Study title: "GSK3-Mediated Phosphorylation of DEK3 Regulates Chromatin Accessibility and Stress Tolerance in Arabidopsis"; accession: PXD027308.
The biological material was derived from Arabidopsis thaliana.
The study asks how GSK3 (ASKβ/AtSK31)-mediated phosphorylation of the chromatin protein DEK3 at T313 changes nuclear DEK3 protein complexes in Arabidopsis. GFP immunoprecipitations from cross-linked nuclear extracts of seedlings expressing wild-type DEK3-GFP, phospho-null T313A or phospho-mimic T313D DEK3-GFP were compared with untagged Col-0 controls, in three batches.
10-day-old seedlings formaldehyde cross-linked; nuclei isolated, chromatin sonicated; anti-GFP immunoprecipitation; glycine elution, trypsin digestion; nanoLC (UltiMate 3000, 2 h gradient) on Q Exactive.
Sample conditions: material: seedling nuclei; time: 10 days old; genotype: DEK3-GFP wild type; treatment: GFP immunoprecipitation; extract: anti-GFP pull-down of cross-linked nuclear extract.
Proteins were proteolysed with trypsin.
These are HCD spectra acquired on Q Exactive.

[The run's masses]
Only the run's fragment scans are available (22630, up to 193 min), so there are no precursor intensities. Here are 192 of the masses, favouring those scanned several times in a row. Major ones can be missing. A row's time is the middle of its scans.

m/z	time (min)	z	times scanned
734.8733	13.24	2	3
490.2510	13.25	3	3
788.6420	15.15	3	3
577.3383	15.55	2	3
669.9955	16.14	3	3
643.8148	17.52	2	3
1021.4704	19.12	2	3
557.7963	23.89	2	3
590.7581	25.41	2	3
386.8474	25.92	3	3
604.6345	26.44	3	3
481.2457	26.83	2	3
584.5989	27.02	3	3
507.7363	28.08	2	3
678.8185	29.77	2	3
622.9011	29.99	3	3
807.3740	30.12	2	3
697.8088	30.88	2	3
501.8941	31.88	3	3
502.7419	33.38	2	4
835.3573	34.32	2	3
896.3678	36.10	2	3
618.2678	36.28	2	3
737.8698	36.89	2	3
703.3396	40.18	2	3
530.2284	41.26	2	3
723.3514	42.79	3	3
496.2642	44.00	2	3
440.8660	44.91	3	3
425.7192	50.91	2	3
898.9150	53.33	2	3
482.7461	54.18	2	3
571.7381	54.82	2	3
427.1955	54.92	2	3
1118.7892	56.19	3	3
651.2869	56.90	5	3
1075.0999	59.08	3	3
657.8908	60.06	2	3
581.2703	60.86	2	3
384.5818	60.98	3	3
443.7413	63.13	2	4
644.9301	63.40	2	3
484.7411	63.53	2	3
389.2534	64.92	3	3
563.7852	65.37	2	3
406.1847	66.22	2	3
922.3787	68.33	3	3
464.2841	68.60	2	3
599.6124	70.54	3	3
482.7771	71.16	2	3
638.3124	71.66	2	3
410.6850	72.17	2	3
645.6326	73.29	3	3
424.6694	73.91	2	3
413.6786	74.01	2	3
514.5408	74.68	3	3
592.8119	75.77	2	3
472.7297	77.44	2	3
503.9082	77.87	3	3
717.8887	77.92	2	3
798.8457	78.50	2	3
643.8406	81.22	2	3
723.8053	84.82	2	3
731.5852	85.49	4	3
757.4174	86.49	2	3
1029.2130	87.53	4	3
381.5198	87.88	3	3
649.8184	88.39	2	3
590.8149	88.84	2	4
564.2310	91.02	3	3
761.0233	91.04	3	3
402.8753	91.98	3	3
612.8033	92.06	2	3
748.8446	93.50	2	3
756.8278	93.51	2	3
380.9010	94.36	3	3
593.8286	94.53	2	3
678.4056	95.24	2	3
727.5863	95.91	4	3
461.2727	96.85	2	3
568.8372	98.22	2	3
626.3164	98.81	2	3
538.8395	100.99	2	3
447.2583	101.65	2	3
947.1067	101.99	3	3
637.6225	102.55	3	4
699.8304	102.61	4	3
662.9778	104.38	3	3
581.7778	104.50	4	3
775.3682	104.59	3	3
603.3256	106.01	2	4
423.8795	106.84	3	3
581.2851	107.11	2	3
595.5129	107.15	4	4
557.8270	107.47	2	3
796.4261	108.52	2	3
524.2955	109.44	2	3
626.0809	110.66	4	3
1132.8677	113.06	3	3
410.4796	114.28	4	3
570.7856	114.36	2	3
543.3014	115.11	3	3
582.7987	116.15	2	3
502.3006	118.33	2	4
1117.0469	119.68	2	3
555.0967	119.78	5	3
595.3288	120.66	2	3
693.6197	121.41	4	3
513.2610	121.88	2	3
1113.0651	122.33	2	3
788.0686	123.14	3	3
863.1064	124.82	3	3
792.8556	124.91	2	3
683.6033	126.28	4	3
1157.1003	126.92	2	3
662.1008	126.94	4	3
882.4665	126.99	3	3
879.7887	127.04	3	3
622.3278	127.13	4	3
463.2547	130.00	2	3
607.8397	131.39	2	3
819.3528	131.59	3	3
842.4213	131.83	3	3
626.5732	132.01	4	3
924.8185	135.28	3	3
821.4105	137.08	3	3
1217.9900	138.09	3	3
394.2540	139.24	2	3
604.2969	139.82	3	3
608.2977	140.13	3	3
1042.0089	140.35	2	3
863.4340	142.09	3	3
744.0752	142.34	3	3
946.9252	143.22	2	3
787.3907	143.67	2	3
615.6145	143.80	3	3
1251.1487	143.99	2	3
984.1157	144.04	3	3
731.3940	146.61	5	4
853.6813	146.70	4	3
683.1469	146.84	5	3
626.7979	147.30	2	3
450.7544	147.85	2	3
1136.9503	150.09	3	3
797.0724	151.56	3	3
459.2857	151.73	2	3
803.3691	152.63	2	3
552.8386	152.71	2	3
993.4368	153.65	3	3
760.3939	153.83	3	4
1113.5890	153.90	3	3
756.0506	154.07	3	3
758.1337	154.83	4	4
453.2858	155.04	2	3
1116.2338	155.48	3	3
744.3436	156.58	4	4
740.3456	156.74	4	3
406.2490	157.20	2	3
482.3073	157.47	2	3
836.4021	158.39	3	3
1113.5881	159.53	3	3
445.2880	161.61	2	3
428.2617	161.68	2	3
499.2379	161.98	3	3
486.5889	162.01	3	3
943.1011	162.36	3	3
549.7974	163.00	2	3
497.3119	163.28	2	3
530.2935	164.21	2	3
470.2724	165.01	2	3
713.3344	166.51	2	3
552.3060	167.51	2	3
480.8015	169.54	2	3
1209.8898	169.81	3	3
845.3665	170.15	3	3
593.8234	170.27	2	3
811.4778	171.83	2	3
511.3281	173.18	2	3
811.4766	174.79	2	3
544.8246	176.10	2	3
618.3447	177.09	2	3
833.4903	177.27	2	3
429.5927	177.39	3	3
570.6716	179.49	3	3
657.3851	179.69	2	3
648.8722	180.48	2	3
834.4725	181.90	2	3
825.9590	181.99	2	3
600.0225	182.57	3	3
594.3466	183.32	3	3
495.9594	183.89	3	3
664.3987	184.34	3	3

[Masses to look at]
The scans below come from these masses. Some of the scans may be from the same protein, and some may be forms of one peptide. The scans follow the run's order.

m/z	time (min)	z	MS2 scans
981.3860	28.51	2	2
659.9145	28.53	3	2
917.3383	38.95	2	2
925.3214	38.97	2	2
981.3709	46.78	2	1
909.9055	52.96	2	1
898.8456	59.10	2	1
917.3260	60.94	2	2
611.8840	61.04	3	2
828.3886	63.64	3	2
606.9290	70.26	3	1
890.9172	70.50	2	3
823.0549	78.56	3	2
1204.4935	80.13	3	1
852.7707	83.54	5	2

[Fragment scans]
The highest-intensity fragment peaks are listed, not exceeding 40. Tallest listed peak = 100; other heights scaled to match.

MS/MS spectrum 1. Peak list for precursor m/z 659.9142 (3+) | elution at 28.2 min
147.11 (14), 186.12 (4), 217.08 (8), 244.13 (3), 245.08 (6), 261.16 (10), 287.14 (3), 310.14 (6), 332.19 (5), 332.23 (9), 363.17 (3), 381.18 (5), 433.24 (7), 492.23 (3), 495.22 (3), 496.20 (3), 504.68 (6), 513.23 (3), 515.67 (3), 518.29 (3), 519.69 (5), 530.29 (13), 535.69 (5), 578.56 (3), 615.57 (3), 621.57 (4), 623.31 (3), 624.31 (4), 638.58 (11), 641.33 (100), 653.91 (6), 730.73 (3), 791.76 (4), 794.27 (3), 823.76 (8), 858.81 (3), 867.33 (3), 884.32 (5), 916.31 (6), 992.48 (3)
Labelled peaks: 147.11 -> y1 | 332.23 -> y3 | 518.29 -> y5 | 867.33 -> y16 2+ | 578.56 -> y16 3+ | 621.57 -> y17 3+ | 245.08 -> b2 | 916.31 -> b17 2+ | 217.08 -> a2 | 638.58 -> precursor-CH4SO 3+ | 653.91 -> precursor-H2O 3+
Candidate: DEGQAEATNM[Oxidation]DEDADGKK, carrying a calcium ion in place of two protons (+37.947 Da) at an undetermined site
Conf.: 0.40
Runners-up: nothing close
Protein: DEK domain-containing chromatin-associated protein 3 (DEK3, Q9SUA1), if the peptide is right

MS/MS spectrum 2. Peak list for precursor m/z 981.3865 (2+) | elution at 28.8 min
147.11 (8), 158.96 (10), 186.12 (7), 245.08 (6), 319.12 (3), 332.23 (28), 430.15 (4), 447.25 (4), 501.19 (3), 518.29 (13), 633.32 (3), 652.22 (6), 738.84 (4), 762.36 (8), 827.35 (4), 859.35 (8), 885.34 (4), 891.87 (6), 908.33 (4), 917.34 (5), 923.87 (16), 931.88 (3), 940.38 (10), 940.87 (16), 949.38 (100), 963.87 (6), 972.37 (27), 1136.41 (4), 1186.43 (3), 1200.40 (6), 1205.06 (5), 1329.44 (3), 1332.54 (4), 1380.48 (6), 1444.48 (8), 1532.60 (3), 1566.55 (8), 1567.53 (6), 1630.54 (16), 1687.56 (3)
Labelled peaks: 147.11 -> y1 | 332.23 -> y3 | 447.25 -> y4 | 518.29 -> y5 | 633.32 -> y6 | 762.36 -> y7 | 1332.54 -> y12 | 1532.60 -> y14 | 859.35 -> y16 2+ | 923.87 -> y17 2+ | 245.08 -> b2 | 430.15 -> b4 | 501.19 -> b5 | 1200.40 -> b11 | 1329.44 -> b12 | 1444.48 -> b13 | 1630.54 -> b15 | 1687.56 -> b16 | 908.33 -> b17 2+ | 827.35 -> y16-CH4SO 2+ | 891.87 -> y17-CH4SO 2+ | 1136.41 -> b11-CH4SO | 949.38 -> precursor-CH4SO 2+ | 972.37 -> precursor-H2O 2+ | 186.12 -> int. GK
Candidate: DEGQAEATNM[Oxidation]DEDADGKK + a sodium ion in place of a proton (+21.982 Da) (site open)
Conf.: 0.90
Runners-up: nothing close
Protein: DEK domain-containing chromatin-associated protein 3 (DEK3, Q9SUA1)

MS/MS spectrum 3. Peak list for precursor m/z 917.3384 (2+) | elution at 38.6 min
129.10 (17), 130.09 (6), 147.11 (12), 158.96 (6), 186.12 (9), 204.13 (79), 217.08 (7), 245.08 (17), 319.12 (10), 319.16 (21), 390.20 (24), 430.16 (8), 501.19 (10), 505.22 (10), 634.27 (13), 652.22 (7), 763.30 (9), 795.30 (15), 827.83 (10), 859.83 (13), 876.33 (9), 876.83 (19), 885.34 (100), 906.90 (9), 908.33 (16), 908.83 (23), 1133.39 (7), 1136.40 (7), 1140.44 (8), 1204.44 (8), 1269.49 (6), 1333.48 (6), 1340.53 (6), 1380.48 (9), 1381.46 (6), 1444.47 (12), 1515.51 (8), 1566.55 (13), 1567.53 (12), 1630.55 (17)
Compared with scan 2, the neutral mass is about 128.10 Da lighter. Recurring here: scan 2's b2, b4, b5, b13, b15 and y1. Shifted by that mass: scan 2's y3 to 204.13 (y2 here), y4 to 319.16 (y3 here), y5 to 390.20 (y4 here), y6 to 505.22 (y5 here), y7 to 634.27 (y6 here).
Labelled peaks: 147.11 -> y1 | 204.13 -> y2 | 319.16 -> y3 | 390.20 -> y4 | 505.22 -> y5 | 634.27 -> y6 | 1333.48 -> y12 | 795.30 -> y15 2+ | 859.83 -> y16 2+ | 245.08 -> b2 | 430.16 -> b4 | 501.19 -> b5 | 652.22 -> b6 | 1444.47 -> b13 | 1515.51 -> b14 | 1630.55 -> b15 | 129.10 -> y1-H2O | 130.09 -> y1-NH3 | 186.12 -> y2-H2O | 1340.53 -> y13-CH4SO | 763.30 -> y15-CH4SO 2+ | 827.83 -> y16-CH4SO 2+ | 1136.40 -> b11-CH4SO | 1380.48 -> b13-CH4SO | 217.08 -> a2 | 885.34 -> precursor-CH4SO 2+ | 908.33 -> precursor-H2O 2+ | 908.83 -> precursor-NH3 2+
Candidate: DEGQAEATNM[Oxidation]DEDADGK and a sodium ion in place of a proton (+21.982 Da), position not fixed by the fragments
Conf.: 0.90
Runners-up: nothing close
Protein: DEK domain-containing chromatin-associated protein 3 (DEK3, Q9SUA1)

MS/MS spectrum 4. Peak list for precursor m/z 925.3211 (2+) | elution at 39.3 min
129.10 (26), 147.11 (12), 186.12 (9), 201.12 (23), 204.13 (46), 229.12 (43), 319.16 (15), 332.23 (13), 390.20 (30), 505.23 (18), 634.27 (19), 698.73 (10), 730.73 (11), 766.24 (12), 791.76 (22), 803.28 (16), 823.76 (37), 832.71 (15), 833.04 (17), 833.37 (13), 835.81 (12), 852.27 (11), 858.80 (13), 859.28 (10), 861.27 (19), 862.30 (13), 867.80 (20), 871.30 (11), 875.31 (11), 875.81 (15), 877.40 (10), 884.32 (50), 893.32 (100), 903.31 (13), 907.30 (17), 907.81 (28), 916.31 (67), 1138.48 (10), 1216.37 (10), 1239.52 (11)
Relative to scan 3, the neutral mass is about 15.97 Da heavier. The peaks in common include scan 3's y1, y2, y3, y4, y5 and y6. Moved by the same mass, divided by the ion's charge: scan 3's y15 2+ to 803.28, y16 2+ to 867.80.
Labelled peaks: 147.11 -> y1 | 204.13 -> y2 | 319.16 -> y3 | 390.20 -> y4 | 505.23 -> y5 | 634.27 -> y6 | 803.28 -> y15 2+ | 867.80 -> y16 2+ | 1216.37 -> b11 | 129.10 -> y1-H2O | 186.12 -> y2-H2O | 835.81 -> y16-CH4SO 2+ | 858.80 -> y16-H2O 2+ | 893.32 -> precursor-CH4SO 2+ | 916.31 -> precursor-H2O 2+
Candidate: DEGQAEATNM[Oxidation]DEDADGK, carrying a calcium ion in place of two protons (+37.947 Da) at an undetermined site
Conf.: 0.90
Runners-up: nothing close
Protein: DEK domain-containing chromatin-associated protein 3 (DEK3, Q9SUA1)

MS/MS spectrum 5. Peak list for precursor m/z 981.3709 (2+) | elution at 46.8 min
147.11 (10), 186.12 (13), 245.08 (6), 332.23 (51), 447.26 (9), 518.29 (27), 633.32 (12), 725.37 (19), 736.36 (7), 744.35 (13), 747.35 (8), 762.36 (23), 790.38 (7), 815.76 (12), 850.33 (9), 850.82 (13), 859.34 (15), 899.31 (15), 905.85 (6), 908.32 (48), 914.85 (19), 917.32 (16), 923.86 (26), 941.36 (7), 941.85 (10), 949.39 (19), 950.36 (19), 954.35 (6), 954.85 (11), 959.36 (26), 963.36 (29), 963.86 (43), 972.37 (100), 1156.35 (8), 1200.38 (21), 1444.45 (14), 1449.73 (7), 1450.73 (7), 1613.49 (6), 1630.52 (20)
Labelled peaks: 147.11 -> y1 | 332.23 -> y3 | 447.26 -> y4 | 518.29 -> y5 | 633.32 -> y6 | 762.36 -> y7 | 859.34 -> y16 2+ | 923.86 -> y17 2+ | 245.08 -> b2 | 1200.38 -> b11 | 1444.45 -> b13 | 1630.52 -> b15 | 908.32 -> b17 2+ | 744.35 -> y7-H2O | 850.33 -> y16-H2O 2+ | 850.82 -> y16-NH3 2+ | 914.85 -> y17-H2O 2+ | 1613.49 -> b15-NH3 | 899.31 -> b17-H2O 2+ | 972.37 -> precursor-H2O 2+ | 186.12 -> int. GK
Candidate: DEGQAEATNMDEDADGKK with a calcium ion in place of two protons (+37.947 Da) (unlocalised)
Conf.: 0.40
Runners-up: nothing close
Protein: DEK domain-containing chromatin-associated protein 3 (DEK3, Q9SUA1), if the peptide is right

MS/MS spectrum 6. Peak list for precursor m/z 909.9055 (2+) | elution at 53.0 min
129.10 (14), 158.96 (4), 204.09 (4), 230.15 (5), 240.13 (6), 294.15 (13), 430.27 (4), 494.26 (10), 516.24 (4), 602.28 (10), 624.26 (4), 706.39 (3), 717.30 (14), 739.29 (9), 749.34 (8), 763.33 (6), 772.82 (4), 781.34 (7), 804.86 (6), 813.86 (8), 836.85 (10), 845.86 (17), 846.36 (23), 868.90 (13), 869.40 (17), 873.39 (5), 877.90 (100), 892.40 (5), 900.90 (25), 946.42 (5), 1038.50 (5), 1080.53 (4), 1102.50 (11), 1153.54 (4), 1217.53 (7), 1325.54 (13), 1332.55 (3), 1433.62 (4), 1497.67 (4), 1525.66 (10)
Labelled peaks: 294.15 -> y2 | 494.26 -> y4 | 946.42 -> y8 | 1102.50 -> y10 | 1217.53 -> y11 | 1332.55 -> y12 | 1433.62 -> y13 | 781.34 -> y14 2+ | 845.86 -> y15 2+ | 602.28 -> b5 | 717.30 -> b6 | 873.39 -> b8 | 1325.54 -> b12 | 1525.66 -> b14 | 763.33 -> b14 2+ | 836.85 -> b15 2+ | 129.10 -> y1-H2O | 1038.50 -> y10-CH4SO | 1153.54 -> y11-CH4SO | 749.34 -> y14-CH4SO 2+ | 772.82 -> y14-NH3 2+ | 813.86 -> y15-CH4SO 2+ | 240.13 -> b2-H2O | 230.15 -> a2 | 1497.67 -> a14 | 877.90 -> precursor-CH4SO 2+ | 900.90 -> precursor-H2O 2+ | 846.36 -> y15 2+ 13C
Candidate: KEQTDDGVSVEDTVM[Oxidation]K, carrying a sodium ion in place of a proton (+21.982 Da) at an undetermined site
Conf.: 0.90
Runners-up: nothing close
Protein: DEK domain-containing chromatin-associated protein 3 (DEK3, Q9SUA1)

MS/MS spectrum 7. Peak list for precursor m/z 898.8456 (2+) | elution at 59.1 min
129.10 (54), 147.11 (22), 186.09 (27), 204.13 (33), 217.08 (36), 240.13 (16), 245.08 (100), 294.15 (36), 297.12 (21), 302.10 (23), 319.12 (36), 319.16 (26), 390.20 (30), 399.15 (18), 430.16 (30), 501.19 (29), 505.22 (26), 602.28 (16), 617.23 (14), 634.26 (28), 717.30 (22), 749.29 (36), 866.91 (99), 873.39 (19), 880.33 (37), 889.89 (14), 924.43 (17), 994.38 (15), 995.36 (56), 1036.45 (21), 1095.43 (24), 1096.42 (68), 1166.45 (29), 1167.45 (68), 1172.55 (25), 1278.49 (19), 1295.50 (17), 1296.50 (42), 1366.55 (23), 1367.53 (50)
Compared with scan 3, this peptide measures about 36.99 Da lighter. The peaks in common include that scan's b4, b5, y1, y2, y3, y4, y5 and y6. Shifted by that mass: that scan's y12 to 1296.50.
Labelled peaks: 147.11 -> y1 | 204.13 -> y2 | 319.16 -> y3 | 390.20 -> y4 | 505.22 -> y5 | 634.26 -> y6 | 749.29 -> y7 | 880.33 -> y8 | 995.36 -> y9 | 1096.42 -> y10 | 1167.45 -> y11 | 1296.50 -> y12 | 1367.53 -> y13 | 245.08 -> b2 | 302.10 -> b3 | 430.16 -> b4 | 501.19 -> b5 | 129.10 -> y1-H2O | 217.08 -> a2 | 186.09 -> int. GQ
Candidate: DEGQAEATN[Deamidated]MDEDADGK
Conf.: 0.95
Runners-up: nothing close
Protein: DEK domain-containing chromatin-associated protein 3 (DEK3, Q9SUA1)

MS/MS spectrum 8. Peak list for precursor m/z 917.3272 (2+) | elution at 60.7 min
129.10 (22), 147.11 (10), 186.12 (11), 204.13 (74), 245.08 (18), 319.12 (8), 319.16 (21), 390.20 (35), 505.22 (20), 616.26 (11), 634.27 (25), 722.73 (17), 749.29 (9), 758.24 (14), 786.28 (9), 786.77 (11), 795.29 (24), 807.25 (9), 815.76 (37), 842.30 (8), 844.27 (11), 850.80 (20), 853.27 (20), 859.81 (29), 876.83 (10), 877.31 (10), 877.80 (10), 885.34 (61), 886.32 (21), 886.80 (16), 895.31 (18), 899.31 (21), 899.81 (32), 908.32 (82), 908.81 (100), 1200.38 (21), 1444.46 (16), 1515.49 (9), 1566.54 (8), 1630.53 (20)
Relative to scan 7, this peptide measures about 36.96 Da heavier. The peaks in common include that scan's b2, y1, y2, y3, y4, y5, y6 and y7.
Labelled peaks: 147.11 -> y1 | 204.13 -> y2 | 319.16 -> y3 | 390.20 -> y4 | 505.22 -> y5 | 634.27 -> y6 | 749.29 -> y7 | 795.29 -> y15 2+ | 859.81 -> y16 2+ | 245.08 -> b2 | 1200.38 -> b11 | 1444.46 -> b13 | 1515.49 -> b14 | 1630.53 -> b15 | 129.10 -> y1-H2O | 186.12 -> y2-H2O | 616.26 -> y6-H2O | 786.28 -> y15-H2O 2+ | 786.77 -> y15-NH3 2+ | 850.80 -> y16-H2O 2+ | 908.32 -> precursor-H2O 2+ | 908.81 -> precursor-NH3 2+
Candidate: DEGQAEATNMDEDADGK plus a potassium ion in place of a proton (+37.956 Da), site not determined
Conf.: 0.90
Runners-up: nothing close
Protein: DEK domain-containing chromatin-associated protein 3 (DEK3, Q9SUA1)

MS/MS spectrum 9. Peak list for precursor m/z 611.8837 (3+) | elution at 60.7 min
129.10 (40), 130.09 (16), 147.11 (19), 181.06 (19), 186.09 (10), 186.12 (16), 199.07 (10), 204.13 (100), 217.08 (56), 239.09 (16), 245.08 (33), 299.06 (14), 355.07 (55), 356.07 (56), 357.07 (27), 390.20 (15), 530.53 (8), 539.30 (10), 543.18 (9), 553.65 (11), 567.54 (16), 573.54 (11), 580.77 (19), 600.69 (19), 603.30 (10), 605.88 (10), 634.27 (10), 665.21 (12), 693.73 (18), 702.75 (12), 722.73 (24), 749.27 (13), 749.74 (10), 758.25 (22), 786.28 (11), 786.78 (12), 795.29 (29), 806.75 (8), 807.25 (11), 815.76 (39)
Labelled peaks: 147.11 -> y1 | 204.13 -> y2 | 390.20 -> y4 | 634.27 -> y6 | 702.75 -> y13 2+ | 795.29 -> y15 2+ | 530.53 -> y15 3+ | 573.54 -> y16 3+ | 245.08 -> b2 | 129.10 -> y1-H2O | 130.09 -> y1-NH3 | 186.12 -> y2-H2O | 786.28 -> y15-H2O 2+ | 786.78 -> y15-NH3 2+ | 217.08 -> a2 | 605.88 -> precursor-H2O 3+
Candidate: DEGQAEATNMDEDADGK + a calcium ion in place of two protons (+37.947 Da) (site open)
Conf.: 0.40
Runners-up: nothing close
Protein: DEK domain-containing chromatin-associated protein 3 (DEK3, Q9SUA1), if the peptide is right

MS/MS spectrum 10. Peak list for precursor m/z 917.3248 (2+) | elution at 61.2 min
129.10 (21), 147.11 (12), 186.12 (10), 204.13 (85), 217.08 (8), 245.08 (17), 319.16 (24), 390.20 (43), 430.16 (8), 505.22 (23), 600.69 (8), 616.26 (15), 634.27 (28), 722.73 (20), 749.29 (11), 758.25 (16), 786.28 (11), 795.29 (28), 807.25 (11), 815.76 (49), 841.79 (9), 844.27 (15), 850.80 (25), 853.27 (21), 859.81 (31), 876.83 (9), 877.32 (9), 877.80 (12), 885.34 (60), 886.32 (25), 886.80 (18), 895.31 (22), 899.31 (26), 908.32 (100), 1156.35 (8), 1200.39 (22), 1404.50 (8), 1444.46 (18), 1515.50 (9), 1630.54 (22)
Compared with scan 4, this peptide measures about 15.99 Da lighter. The peaks in common include scan 4's y1, y2, y3, y4, y5 and y6. Shifted by that mass, divided by the ion's charge: scan 4's b11 to 1200.39, y15 2+ to 795.29, y16 2+ to 859.81.
Labelled peaks: 147.11 -> y1 | 204.13 -> y2 | 319.16 -> y3 | 390.20 -> y4 | 505.22 -> y5 | 634.27 -> y6 | 749.29 -> y7 | 1404.50 -> y13 | 795.29 -> y15 2+ | 859.81 -> y16 2+ | 245.08 -> b2 | 430.16 -> b4 | 1200.39 -> b11 | 1444.46 -> b13 | 1515.50 -> b14 | 1630.54 -> b15 | 129.10 -> y1-H2O | 186.12 -> y2-H2O | 616.26 -> y6-H2O | 786.28 -> y15-H2O 2+ | 850.80 -> y16-H2O 2+ | 217.08 -> a2 | 908.32 -> precursor-H2O 2+
Candidate: DEGQAEATNMDEDADGK + a calcium ion in place of two protons (+37.947 Da) (site open)
Conf.: 0.90
Runners-up: nothing close
Protein: DEK domain-containing chromatin-associated protein 3 (DEK3, Q9SUA1)

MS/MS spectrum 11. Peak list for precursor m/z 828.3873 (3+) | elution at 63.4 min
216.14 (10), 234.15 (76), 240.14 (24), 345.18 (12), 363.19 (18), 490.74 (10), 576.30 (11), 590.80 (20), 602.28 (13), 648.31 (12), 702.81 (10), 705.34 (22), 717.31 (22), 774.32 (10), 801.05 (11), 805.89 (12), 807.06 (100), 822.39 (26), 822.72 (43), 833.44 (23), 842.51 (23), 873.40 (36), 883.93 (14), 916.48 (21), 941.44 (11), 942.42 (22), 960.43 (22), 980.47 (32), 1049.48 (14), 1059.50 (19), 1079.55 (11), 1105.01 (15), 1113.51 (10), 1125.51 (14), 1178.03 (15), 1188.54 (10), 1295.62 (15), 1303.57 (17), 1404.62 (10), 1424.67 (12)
Compared with scan 6, this peptide measures about 664.34 Da heavier. The peaks in common include scan 6's b5, b6 and b8. Moved by the same mass, divided by the ion's charge: that scan's y14 2+ to 1113.51 (y20 2+ here), y15 2+ to 1178.03 (y21 2+ here).
Labelled peaks: 234.15 -> y2 | 363.19 -> y3 | 576.30 -> y5 | 705.34 -> y6 | 833.44 -> y7 | 980.47 -> y8 | 490.74 -> y8 2+ | 1079.55 -> y9 | 590.80 -> y10 2+ | 1295.62 -> y11 | 648.31 -> y11 2+ | 1424.67 -> y12 | 805.89 -> y14 2+ | 883.93 -> y16 2+ | 941.44 -> y17 2+ | 1049.48 -> y19 2+ | 1113.51 -> y20 2+ | 1178.03 -> y21 2+ | 602.28 -> b5 | 717.31 -> b6 | 774.32 -> b7 | 873.40 -> b8 | 960.43 -> b9 | 1059.50 -> b10 | 1188.54 -> b11 | 1303.57 -> b12 | 1404.62 -> b13 | 702.81 -> b13 2+ | 1125.51 -> b20 2+ | 216.14 -> y2-H2O | 345.18 -> y3-H2O | 916.48 -> y8-CH4SO | 1105.01 -> y20-NH3 2+ | 240.14 -> b2-H2O | 942.42 -> b9-H2O | 807.06 -> precursor-CH4SO 3+ | 822.39 -> precursor-H2O 3+ | 822.72 -> precursor-NH3 3+
Candidate: KEQTDDGVSVEDTVM[Oxidation]KENVESK
Conf.: 0.99
Runners-up: nothing close
Protein: DEK domain-containing chromatin-associated protein 3 (DEK3, Q9SUA1)

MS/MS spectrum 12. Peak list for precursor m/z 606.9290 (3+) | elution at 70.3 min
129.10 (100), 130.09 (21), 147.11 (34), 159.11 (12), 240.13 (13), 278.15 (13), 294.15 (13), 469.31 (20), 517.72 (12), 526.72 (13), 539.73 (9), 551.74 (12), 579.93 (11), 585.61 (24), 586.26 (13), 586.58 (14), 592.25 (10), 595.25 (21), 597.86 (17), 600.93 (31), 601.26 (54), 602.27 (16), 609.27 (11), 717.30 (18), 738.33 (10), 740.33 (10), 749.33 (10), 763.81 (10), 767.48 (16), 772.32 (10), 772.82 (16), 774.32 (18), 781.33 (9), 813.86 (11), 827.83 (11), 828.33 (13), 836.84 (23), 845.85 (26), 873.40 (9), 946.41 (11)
The same neutral mass as scan 6, at another charge, but 17 min later. A modification may sit on another residue here, which would move the fragments between the two sites. Shared peaks include that scan's b5, b6, b8, b15 2+, y14 2+ and y15 2+.
Labelled peaks: 147.11 -> y1 | 278.15 -> y2 | 551.74 -> y10 2+ | 781.33 -> y14 2+ | 845.85 -> y15 2+ | 602.27 -> b5 | 717.30 -> b6 | 774.32 -> b7 | 873.40 -> b8 | 836.84 -> b15 2+ | 129.10 -> y1-H2O | 130.09 -> y1-NH3 | 772.32 -> y14-H2O 2+ | 772.82 -> y14-NH3 2+ | 240.13 -> b2-H2O | 827.83 -> b15-H2O 2+ | 828.33 -> b15-NH3 2+ | 600.93 -> precursor-H2O 3+ | 601.26 -> precursor-NH3 3+
Candidate: KEQTDDGVSVEDTVMK, carrying a calcium ion in place of two protons (+37.947 Da) at an undetermined site
Conf.: 0.90
Runners-up: nothing close
Protein: DEK domain-containing chromatin-associated protein 3 (DEK3, Q9SUA1)

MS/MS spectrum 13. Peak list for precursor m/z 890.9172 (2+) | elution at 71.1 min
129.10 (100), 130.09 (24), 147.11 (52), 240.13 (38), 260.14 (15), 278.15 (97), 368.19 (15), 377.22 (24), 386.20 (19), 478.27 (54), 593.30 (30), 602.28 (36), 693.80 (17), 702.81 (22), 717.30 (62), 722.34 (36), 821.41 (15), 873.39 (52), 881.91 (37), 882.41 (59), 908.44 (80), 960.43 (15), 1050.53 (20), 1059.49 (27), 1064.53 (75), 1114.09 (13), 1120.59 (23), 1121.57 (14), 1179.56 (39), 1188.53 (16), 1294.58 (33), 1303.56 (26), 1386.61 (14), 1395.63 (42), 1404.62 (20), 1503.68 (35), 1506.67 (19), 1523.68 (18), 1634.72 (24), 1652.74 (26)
Relative to scan 12, this peptide measures about 37.95 Da lighter. The peaks in common include scan 12's b5, b6, b8, y1 and y2.
Labelled peaks: 147.11 -> y1 | 278.15 -> y2 | 377.22 -> y3 | 478.27 -> y4 | 593.30 -> y5 | 722.34 -> y6 | 821.41 -> y7 | 908.44 -> y8 | 1064.53 -> y10 | 1179.56 -> y11 | 1294.58 -> y12 | 1395.63 -> y13 | 1523.68 -> y14 | 1652.74 -> y15 | 386.20 -> b3 | 602.28 -> b5 | 717.30 -> b6 | 873.39 -> b8 | 960.43 -> b9 | 1059.49 -> b10 | 1188.53 -> b11 | 1303.56 -> b12 | 1404.62 -> b13 | 702.81 -> b13 2+ | 1503.68 -> b14 | 1634.72 -> b15 | 129.10 -> y1-H2O | 130.09 -> y1-NH3 | 260.14 -> y2-H2O | 1506.67 -> y14-NH3 | 240.13 -> b2-H2O | 368.19 -> b3-H2O | 1386.61 -> b13-H2O | 693.80 -> b13-H2O 2+ | 881.91 -> precursor-H2O 2+ | 882.41 -> precursor-NH3 2+
Candidate: KEQTDDGVSVEDTVMK
Conf.: 0.99
Runners-up: nothing close
Protein: DEK domain-containing chromatin-associated protein 3 (DEK3, Q9SUA1)

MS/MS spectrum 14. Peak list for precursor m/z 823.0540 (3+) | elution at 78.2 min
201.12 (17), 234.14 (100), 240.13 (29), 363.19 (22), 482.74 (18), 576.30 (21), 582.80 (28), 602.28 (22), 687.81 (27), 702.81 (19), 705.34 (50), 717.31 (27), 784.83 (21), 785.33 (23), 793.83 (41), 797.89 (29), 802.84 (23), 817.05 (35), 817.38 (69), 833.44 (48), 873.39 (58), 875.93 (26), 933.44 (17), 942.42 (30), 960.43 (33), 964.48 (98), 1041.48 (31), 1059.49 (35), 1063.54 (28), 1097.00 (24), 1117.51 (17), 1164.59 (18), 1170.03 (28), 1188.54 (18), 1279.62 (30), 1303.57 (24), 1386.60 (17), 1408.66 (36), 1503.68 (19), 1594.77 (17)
Against scan 11, the neutral mass is about 16.00 Da lighter. Shared peaks include that scan's b11, b12, b13 2+, y2, y3, y5, y6 and y7. Moved by the same mass, divided by the ion's charge: scan 11's b20 2+ to 1117.51, y8 to 964.48, y8 2+ to 482.74, y9 to 1063.54, y10 2+ to 582.80.
Labelled peaks: 234.14 -> y2 | 363.19 -> y3 | 576.30 -> y5 | 705.34 -> y6 | 833.44 -> y7 | 964.48 -> y8 | 482.74 -> y8 2+ | 1063.54 -> y9 | 1164.59 -> y10 | 582.80 -> y10 2+ | 1279.62 -> y11 | 1408.66 -> y12 | 1594.77 -> y14 | 797.89 -> y14 2+ | 875.93 -> y16 2+ | 933.44 -> y17 2+ | 1041.48 -> y19 2+ | 1170.03 -> y21 2+ | 602.28 -> b5 | 717.31 -> b6 | 873.39 -> b8 | 960.43 -> b9 | 1059.49 -> b10 | 1188.54 -> b11 | 1303.57 -> b12 | 702.81 -> b13 2+ | 1503.68 -> b14 | 1117.51 -> b20 2+ | 1097.00 -> y20-NH3 2+ | 240.13 -> b2-H2O | 942.42 -> b9-H2O | 1386.60 -> b13-H2O | 817.05 -> precursor-H2O 3+ | 817.38 -> precursor-NH3 3+ | 201.12 -> int. TV
Candidate: KEQTDDGVSVEDTVMKENVESK
Conf.: 0.99
Runners-up: nothing close
Protein: DEK domain-containing chromatin-associated protein 3 (DEK3, Q9SUA1)

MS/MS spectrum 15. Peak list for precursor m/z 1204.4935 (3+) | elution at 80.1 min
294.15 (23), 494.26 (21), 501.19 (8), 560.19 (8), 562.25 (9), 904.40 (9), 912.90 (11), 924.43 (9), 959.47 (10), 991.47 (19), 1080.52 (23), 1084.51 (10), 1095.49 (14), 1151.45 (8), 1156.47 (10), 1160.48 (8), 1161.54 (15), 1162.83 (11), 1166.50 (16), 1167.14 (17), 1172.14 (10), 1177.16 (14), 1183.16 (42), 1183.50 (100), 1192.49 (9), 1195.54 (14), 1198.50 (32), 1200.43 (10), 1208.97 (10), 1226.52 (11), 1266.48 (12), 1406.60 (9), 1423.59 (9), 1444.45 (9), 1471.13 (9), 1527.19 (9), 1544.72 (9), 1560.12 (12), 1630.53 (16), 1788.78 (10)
Labelled peaks: 294.15 -> y2 | 494.26 -> y4 | 924.43 -> y8 | 1080.52 -> y10 | 1195.54 -> y11 | 991.47 -> y18 2+ | 1084.51 -> y20 2+ | 501.19 -> b5 | 1444.45 -> b13 | 1630.53 -> b15 | 1151.45 -> b21 2+ | 1208.97 -> b22 2+ | 1266.48 -> b23 2+ | 959.47 -> y18-CH4SO 2+ | 1200.43 -> b22-NH3 2+ | 1183.16 -> precursor-CH4SO 3+ | 1198.50 -> precursor-H2O 3+ | 1183.50 -> precursor-CH4SO 3+ 13C
Candidate: DEGQAEATNMDEDADGKKEQTDDGVSVEDTVM[Oxidation]K with a potassium ion in place of a proton (+37.956 Da); the site is not settled
Conf.: 0.40
Runners-up: nothing close
Protein: DEK domain-containing chromatin-associated protein 3 (DEK3, Q9SUA1), if the peptide is right

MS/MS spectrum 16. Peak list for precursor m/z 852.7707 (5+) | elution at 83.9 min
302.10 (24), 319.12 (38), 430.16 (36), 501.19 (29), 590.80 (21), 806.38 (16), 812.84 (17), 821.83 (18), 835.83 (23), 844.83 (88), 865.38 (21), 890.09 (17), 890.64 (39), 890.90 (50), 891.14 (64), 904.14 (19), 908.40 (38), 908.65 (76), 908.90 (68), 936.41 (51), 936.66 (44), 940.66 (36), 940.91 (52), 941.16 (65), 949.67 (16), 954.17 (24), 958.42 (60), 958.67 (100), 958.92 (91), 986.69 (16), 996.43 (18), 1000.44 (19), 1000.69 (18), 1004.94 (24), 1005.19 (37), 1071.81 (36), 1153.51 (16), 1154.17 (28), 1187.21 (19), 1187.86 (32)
Against scan 7, this peptide measures about 2463.14 Da heavier. The peaks in common include scan 7's b3, b4 and b5.
Labelled peaks: 590.80 -> y10 2+ | 890.09 -> y24 3+ | 1071.81 -> y29 3+ | 1153.51 -> y31 3+ | 302.10 -> b3 | 430.16 -> b4 | 501.19 -> b5
Candidate: DEGQAEATNMDEDADGKKEQTDDGVSVEDTVM[Oxidation]KENVESK
Conf.: 0.50
Runners-up: DEGQAEATNM[Oxidation]DEDADGKKEQTDDGVSVEDTVMKENVESK (confidence 0.05)
Localization is not certain.
Protein: DEK domain-containing chromatin-associated protein 3 (DEK3, Q9SUA1), if the peptide is right

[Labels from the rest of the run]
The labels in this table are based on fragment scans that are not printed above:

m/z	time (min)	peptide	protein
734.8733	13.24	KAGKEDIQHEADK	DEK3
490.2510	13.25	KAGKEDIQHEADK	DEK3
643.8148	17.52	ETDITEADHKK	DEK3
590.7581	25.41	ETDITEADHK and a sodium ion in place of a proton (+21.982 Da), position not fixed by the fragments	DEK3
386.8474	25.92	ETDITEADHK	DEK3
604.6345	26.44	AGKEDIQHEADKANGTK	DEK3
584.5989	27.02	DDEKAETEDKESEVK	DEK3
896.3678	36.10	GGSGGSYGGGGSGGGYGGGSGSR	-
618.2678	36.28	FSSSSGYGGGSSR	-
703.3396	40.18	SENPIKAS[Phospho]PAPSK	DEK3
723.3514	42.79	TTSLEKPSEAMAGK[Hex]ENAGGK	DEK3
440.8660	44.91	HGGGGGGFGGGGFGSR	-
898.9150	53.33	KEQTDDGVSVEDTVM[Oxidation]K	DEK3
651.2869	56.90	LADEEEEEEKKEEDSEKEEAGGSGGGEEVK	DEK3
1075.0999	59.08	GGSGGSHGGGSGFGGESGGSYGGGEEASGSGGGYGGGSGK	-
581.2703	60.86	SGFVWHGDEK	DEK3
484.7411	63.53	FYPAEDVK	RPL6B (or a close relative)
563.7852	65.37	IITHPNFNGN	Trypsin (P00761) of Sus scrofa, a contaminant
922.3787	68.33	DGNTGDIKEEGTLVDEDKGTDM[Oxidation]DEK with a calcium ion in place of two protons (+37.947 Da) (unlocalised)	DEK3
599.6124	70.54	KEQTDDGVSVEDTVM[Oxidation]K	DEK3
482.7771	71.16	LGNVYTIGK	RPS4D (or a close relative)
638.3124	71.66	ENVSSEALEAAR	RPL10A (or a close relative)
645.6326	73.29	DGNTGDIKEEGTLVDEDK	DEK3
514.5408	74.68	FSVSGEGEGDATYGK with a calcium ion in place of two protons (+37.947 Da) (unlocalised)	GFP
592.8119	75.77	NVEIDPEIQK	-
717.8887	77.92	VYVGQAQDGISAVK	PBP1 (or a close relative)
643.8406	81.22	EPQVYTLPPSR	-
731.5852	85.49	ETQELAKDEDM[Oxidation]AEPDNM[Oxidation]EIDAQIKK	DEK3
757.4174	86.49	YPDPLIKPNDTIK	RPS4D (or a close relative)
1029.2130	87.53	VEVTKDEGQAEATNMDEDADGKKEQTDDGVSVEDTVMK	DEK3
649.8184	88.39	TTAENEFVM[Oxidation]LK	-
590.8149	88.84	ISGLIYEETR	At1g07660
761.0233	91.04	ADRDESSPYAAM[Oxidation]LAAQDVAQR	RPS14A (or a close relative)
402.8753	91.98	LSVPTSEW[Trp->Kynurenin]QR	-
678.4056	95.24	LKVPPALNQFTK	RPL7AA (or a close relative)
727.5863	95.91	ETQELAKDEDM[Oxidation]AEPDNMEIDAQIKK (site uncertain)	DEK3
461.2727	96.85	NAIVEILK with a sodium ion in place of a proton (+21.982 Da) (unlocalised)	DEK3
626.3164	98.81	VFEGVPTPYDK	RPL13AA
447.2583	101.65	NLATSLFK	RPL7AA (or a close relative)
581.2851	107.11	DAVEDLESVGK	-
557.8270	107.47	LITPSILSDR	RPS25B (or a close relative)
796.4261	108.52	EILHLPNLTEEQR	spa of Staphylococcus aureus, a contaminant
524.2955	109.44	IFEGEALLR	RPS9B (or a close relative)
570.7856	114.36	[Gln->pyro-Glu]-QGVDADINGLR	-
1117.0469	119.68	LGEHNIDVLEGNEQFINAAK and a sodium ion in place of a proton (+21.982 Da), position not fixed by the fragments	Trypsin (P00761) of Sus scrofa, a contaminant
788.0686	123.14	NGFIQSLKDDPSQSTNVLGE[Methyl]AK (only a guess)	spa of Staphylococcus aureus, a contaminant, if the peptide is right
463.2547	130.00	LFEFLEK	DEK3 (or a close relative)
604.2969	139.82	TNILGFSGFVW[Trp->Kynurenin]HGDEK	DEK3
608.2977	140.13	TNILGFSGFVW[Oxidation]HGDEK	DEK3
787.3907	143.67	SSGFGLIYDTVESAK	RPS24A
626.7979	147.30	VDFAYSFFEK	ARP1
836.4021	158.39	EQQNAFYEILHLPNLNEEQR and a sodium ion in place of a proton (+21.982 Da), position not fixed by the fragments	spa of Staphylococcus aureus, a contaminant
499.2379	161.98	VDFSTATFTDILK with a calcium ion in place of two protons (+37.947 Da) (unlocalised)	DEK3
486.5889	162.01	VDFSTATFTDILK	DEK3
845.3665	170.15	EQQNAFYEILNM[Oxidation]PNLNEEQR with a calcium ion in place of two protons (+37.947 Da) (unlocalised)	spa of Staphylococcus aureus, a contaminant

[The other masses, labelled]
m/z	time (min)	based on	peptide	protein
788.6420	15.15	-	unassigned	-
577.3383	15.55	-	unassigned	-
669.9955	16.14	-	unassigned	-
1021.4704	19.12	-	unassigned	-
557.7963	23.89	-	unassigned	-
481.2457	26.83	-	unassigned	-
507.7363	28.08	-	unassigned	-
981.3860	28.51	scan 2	DEGQAEATNM[Oxidation]DEDADGKK and a sodium ion in place of a proton (+21.982 Da), position not fixed by the fragments	DEK3
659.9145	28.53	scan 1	DEGQAEATNM[Oxidation]DEDADGKK with a calcium ion in place of two protons (+37.947 Da); the site is not settled (only a guess)	DEK3, if the peptide is right
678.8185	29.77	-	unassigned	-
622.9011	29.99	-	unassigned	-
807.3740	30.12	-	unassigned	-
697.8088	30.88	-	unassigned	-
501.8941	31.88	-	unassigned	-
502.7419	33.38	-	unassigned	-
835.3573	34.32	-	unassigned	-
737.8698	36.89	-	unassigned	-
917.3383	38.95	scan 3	DEGQAEATNM[Oxidation]DEDADGK with a sodium ion in place of a proton (+21.982 Da) (unlocalised)	DEK3
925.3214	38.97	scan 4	DEGQAEATNM[Oxidation]DEDADGK + a calcium ion in place of two protons (+37.947 Da) (site open)	DEK3
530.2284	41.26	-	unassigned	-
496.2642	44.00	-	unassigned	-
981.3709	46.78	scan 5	DEGQAEATNMDEDADGKK with a calcium ion in place of two protons (+37.947 Da) (unlocalised) (only a guess)	DEK3, if the peptide is right
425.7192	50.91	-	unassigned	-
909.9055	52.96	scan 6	KEQTDDGVSVEDTVM[Oxidation]K + a sodium ion in place of a proton (+21.982 Da) (site open)	DEK3
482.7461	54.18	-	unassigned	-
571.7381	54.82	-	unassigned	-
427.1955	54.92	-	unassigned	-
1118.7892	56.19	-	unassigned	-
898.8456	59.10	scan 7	DEGQAEATN[Deamidated]MDEDADGK	DEK3
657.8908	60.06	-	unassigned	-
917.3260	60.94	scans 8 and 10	DEGQAEATNMDEDADGK + a calcium ion in place of two protons (+37.947 Da) (site open)	DEK3
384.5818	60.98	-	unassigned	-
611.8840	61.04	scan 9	DEGQAEATNMDEDADGK + a calcium ion in place of two protons (+37.947 Da) (site open) (only a guess)	DEK3, if the peptide is right
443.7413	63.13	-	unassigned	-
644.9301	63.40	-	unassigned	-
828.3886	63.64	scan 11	KEQTDDGVSVEDTVM[Oxidation]KENVESK	DEK3
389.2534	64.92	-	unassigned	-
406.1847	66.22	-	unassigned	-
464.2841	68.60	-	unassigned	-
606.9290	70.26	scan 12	KEQTDDGVSVEDTVMK, carrying a calcium ion in place of two protons (+37.947 Da) at an undetermined site	DEK3
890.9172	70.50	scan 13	KEQTDDGVSVEDTVMK	DEK3
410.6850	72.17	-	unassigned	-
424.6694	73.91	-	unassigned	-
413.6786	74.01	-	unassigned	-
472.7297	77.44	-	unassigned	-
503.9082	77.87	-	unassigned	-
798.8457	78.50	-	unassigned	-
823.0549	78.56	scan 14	KEQTDDGVSVEDTVMKENVESK	DEK3
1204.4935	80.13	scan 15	DEGQAEATNMDEDADGKKEQTDDGVSVEDTVM[Oxidation]K plus a potassium ion in place of a proton (+37.956 Da), site not determined (only a guess)	DEK3, if the peptide is right
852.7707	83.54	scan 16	DEGQAEATNMDEDADGKKEQTDDGVSVEDTVM[Oxidation]KENVESK (uncertain)	DEK3, if the peptide is right
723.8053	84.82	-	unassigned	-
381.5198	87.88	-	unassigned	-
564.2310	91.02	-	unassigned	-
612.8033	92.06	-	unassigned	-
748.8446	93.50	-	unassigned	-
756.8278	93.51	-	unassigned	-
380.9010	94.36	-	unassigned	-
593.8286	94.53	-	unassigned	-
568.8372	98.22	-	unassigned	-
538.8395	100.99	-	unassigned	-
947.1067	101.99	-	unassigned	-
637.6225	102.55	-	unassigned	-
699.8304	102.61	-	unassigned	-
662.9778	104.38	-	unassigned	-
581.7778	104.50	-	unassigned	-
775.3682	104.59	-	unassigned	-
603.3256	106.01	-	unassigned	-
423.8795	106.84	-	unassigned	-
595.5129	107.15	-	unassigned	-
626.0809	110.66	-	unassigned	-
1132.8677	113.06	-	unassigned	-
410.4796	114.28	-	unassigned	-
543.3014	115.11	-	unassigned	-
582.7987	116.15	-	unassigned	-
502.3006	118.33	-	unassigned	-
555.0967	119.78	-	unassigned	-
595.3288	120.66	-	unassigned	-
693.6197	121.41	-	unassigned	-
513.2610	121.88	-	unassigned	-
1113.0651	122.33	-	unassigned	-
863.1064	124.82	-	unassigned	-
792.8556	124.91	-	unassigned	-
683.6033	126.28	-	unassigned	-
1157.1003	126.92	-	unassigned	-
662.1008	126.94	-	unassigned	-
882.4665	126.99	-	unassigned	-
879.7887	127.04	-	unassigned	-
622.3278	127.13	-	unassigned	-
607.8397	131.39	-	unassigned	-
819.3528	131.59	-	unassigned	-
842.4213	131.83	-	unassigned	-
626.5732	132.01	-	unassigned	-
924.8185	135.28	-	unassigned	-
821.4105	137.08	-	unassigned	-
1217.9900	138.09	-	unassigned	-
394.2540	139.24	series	probably an ethoxylated polymer, in a series 44.026 Da apart in neutral mass	-
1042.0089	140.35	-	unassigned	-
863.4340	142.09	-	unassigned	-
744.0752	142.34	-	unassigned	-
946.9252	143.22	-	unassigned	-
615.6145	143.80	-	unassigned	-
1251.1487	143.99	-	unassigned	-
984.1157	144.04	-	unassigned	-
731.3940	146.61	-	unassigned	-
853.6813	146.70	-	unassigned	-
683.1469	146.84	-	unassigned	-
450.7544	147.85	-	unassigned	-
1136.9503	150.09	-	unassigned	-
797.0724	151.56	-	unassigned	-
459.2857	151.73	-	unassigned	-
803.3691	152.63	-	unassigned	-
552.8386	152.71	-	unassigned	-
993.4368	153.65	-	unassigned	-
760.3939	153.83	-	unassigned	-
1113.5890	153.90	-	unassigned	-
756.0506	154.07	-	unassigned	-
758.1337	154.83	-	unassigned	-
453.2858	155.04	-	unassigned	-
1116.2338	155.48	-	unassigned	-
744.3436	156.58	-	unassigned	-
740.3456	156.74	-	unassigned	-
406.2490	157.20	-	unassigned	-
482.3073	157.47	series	probably an ethoxylated polymer, in a series 44.026 Da apart in neutral mass	-
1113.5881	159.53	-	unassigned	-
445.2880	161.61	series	probably an ethoxylated polymer, in a series 44.026 Da apart in neutral mass	-
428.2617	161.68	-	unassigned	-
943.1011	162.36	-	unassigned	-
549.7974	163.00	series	probably an ethoxylated polymer, in a series 44.026 Da apart in neutral mass	-
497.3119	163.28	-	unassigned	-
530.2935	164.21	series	probably an ethoxylated polymer, in a series 44.026 Da apart in neutral mass	-
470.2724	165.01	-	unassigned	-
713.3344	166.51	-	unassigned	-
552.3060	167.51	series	probably an ethoxylated polymer, in a series 44.026 Da apart in neutral mass	-
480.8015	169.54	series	probably an ethoxylated polymer, in a series 44.026 Da apart in neutral mass	-
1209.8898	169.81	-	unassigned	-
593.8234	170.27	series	probably an ethoxylated polymer, in a series 44.026 Da apart in neutral mass	-
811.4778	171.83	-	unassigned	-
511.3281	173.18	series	probably an ethoxylated polymer, in a series 44.026 Da apart in neutral mass	-
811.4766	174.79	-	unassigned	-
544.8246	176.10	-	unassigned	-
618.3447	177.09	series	probably an ethoxylated polymer, in a series 44.026 Da apart in neutral mass	-
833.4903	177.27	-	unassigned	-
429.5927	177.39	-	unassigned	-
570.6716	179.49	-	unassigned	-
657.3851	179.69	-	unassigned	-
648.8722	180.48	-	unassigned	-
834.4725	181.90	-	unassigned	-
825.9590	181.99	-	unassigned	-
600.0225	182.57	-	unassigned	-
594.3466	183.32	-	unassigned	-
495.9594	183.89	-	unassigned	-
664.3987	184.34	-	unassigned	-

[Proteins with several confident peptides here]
- Scans 2, 3, 4, 6, 7, 8, 10, 11, 12, 13 and 14: 4 peptides of DEK domain-containing chromatin-associated protein 3 (DEK3, Q9SUA1). These scans cover residues 95-133 of its 763 residues. Scans 1, 5, 9, 15 and 16 may belong here too.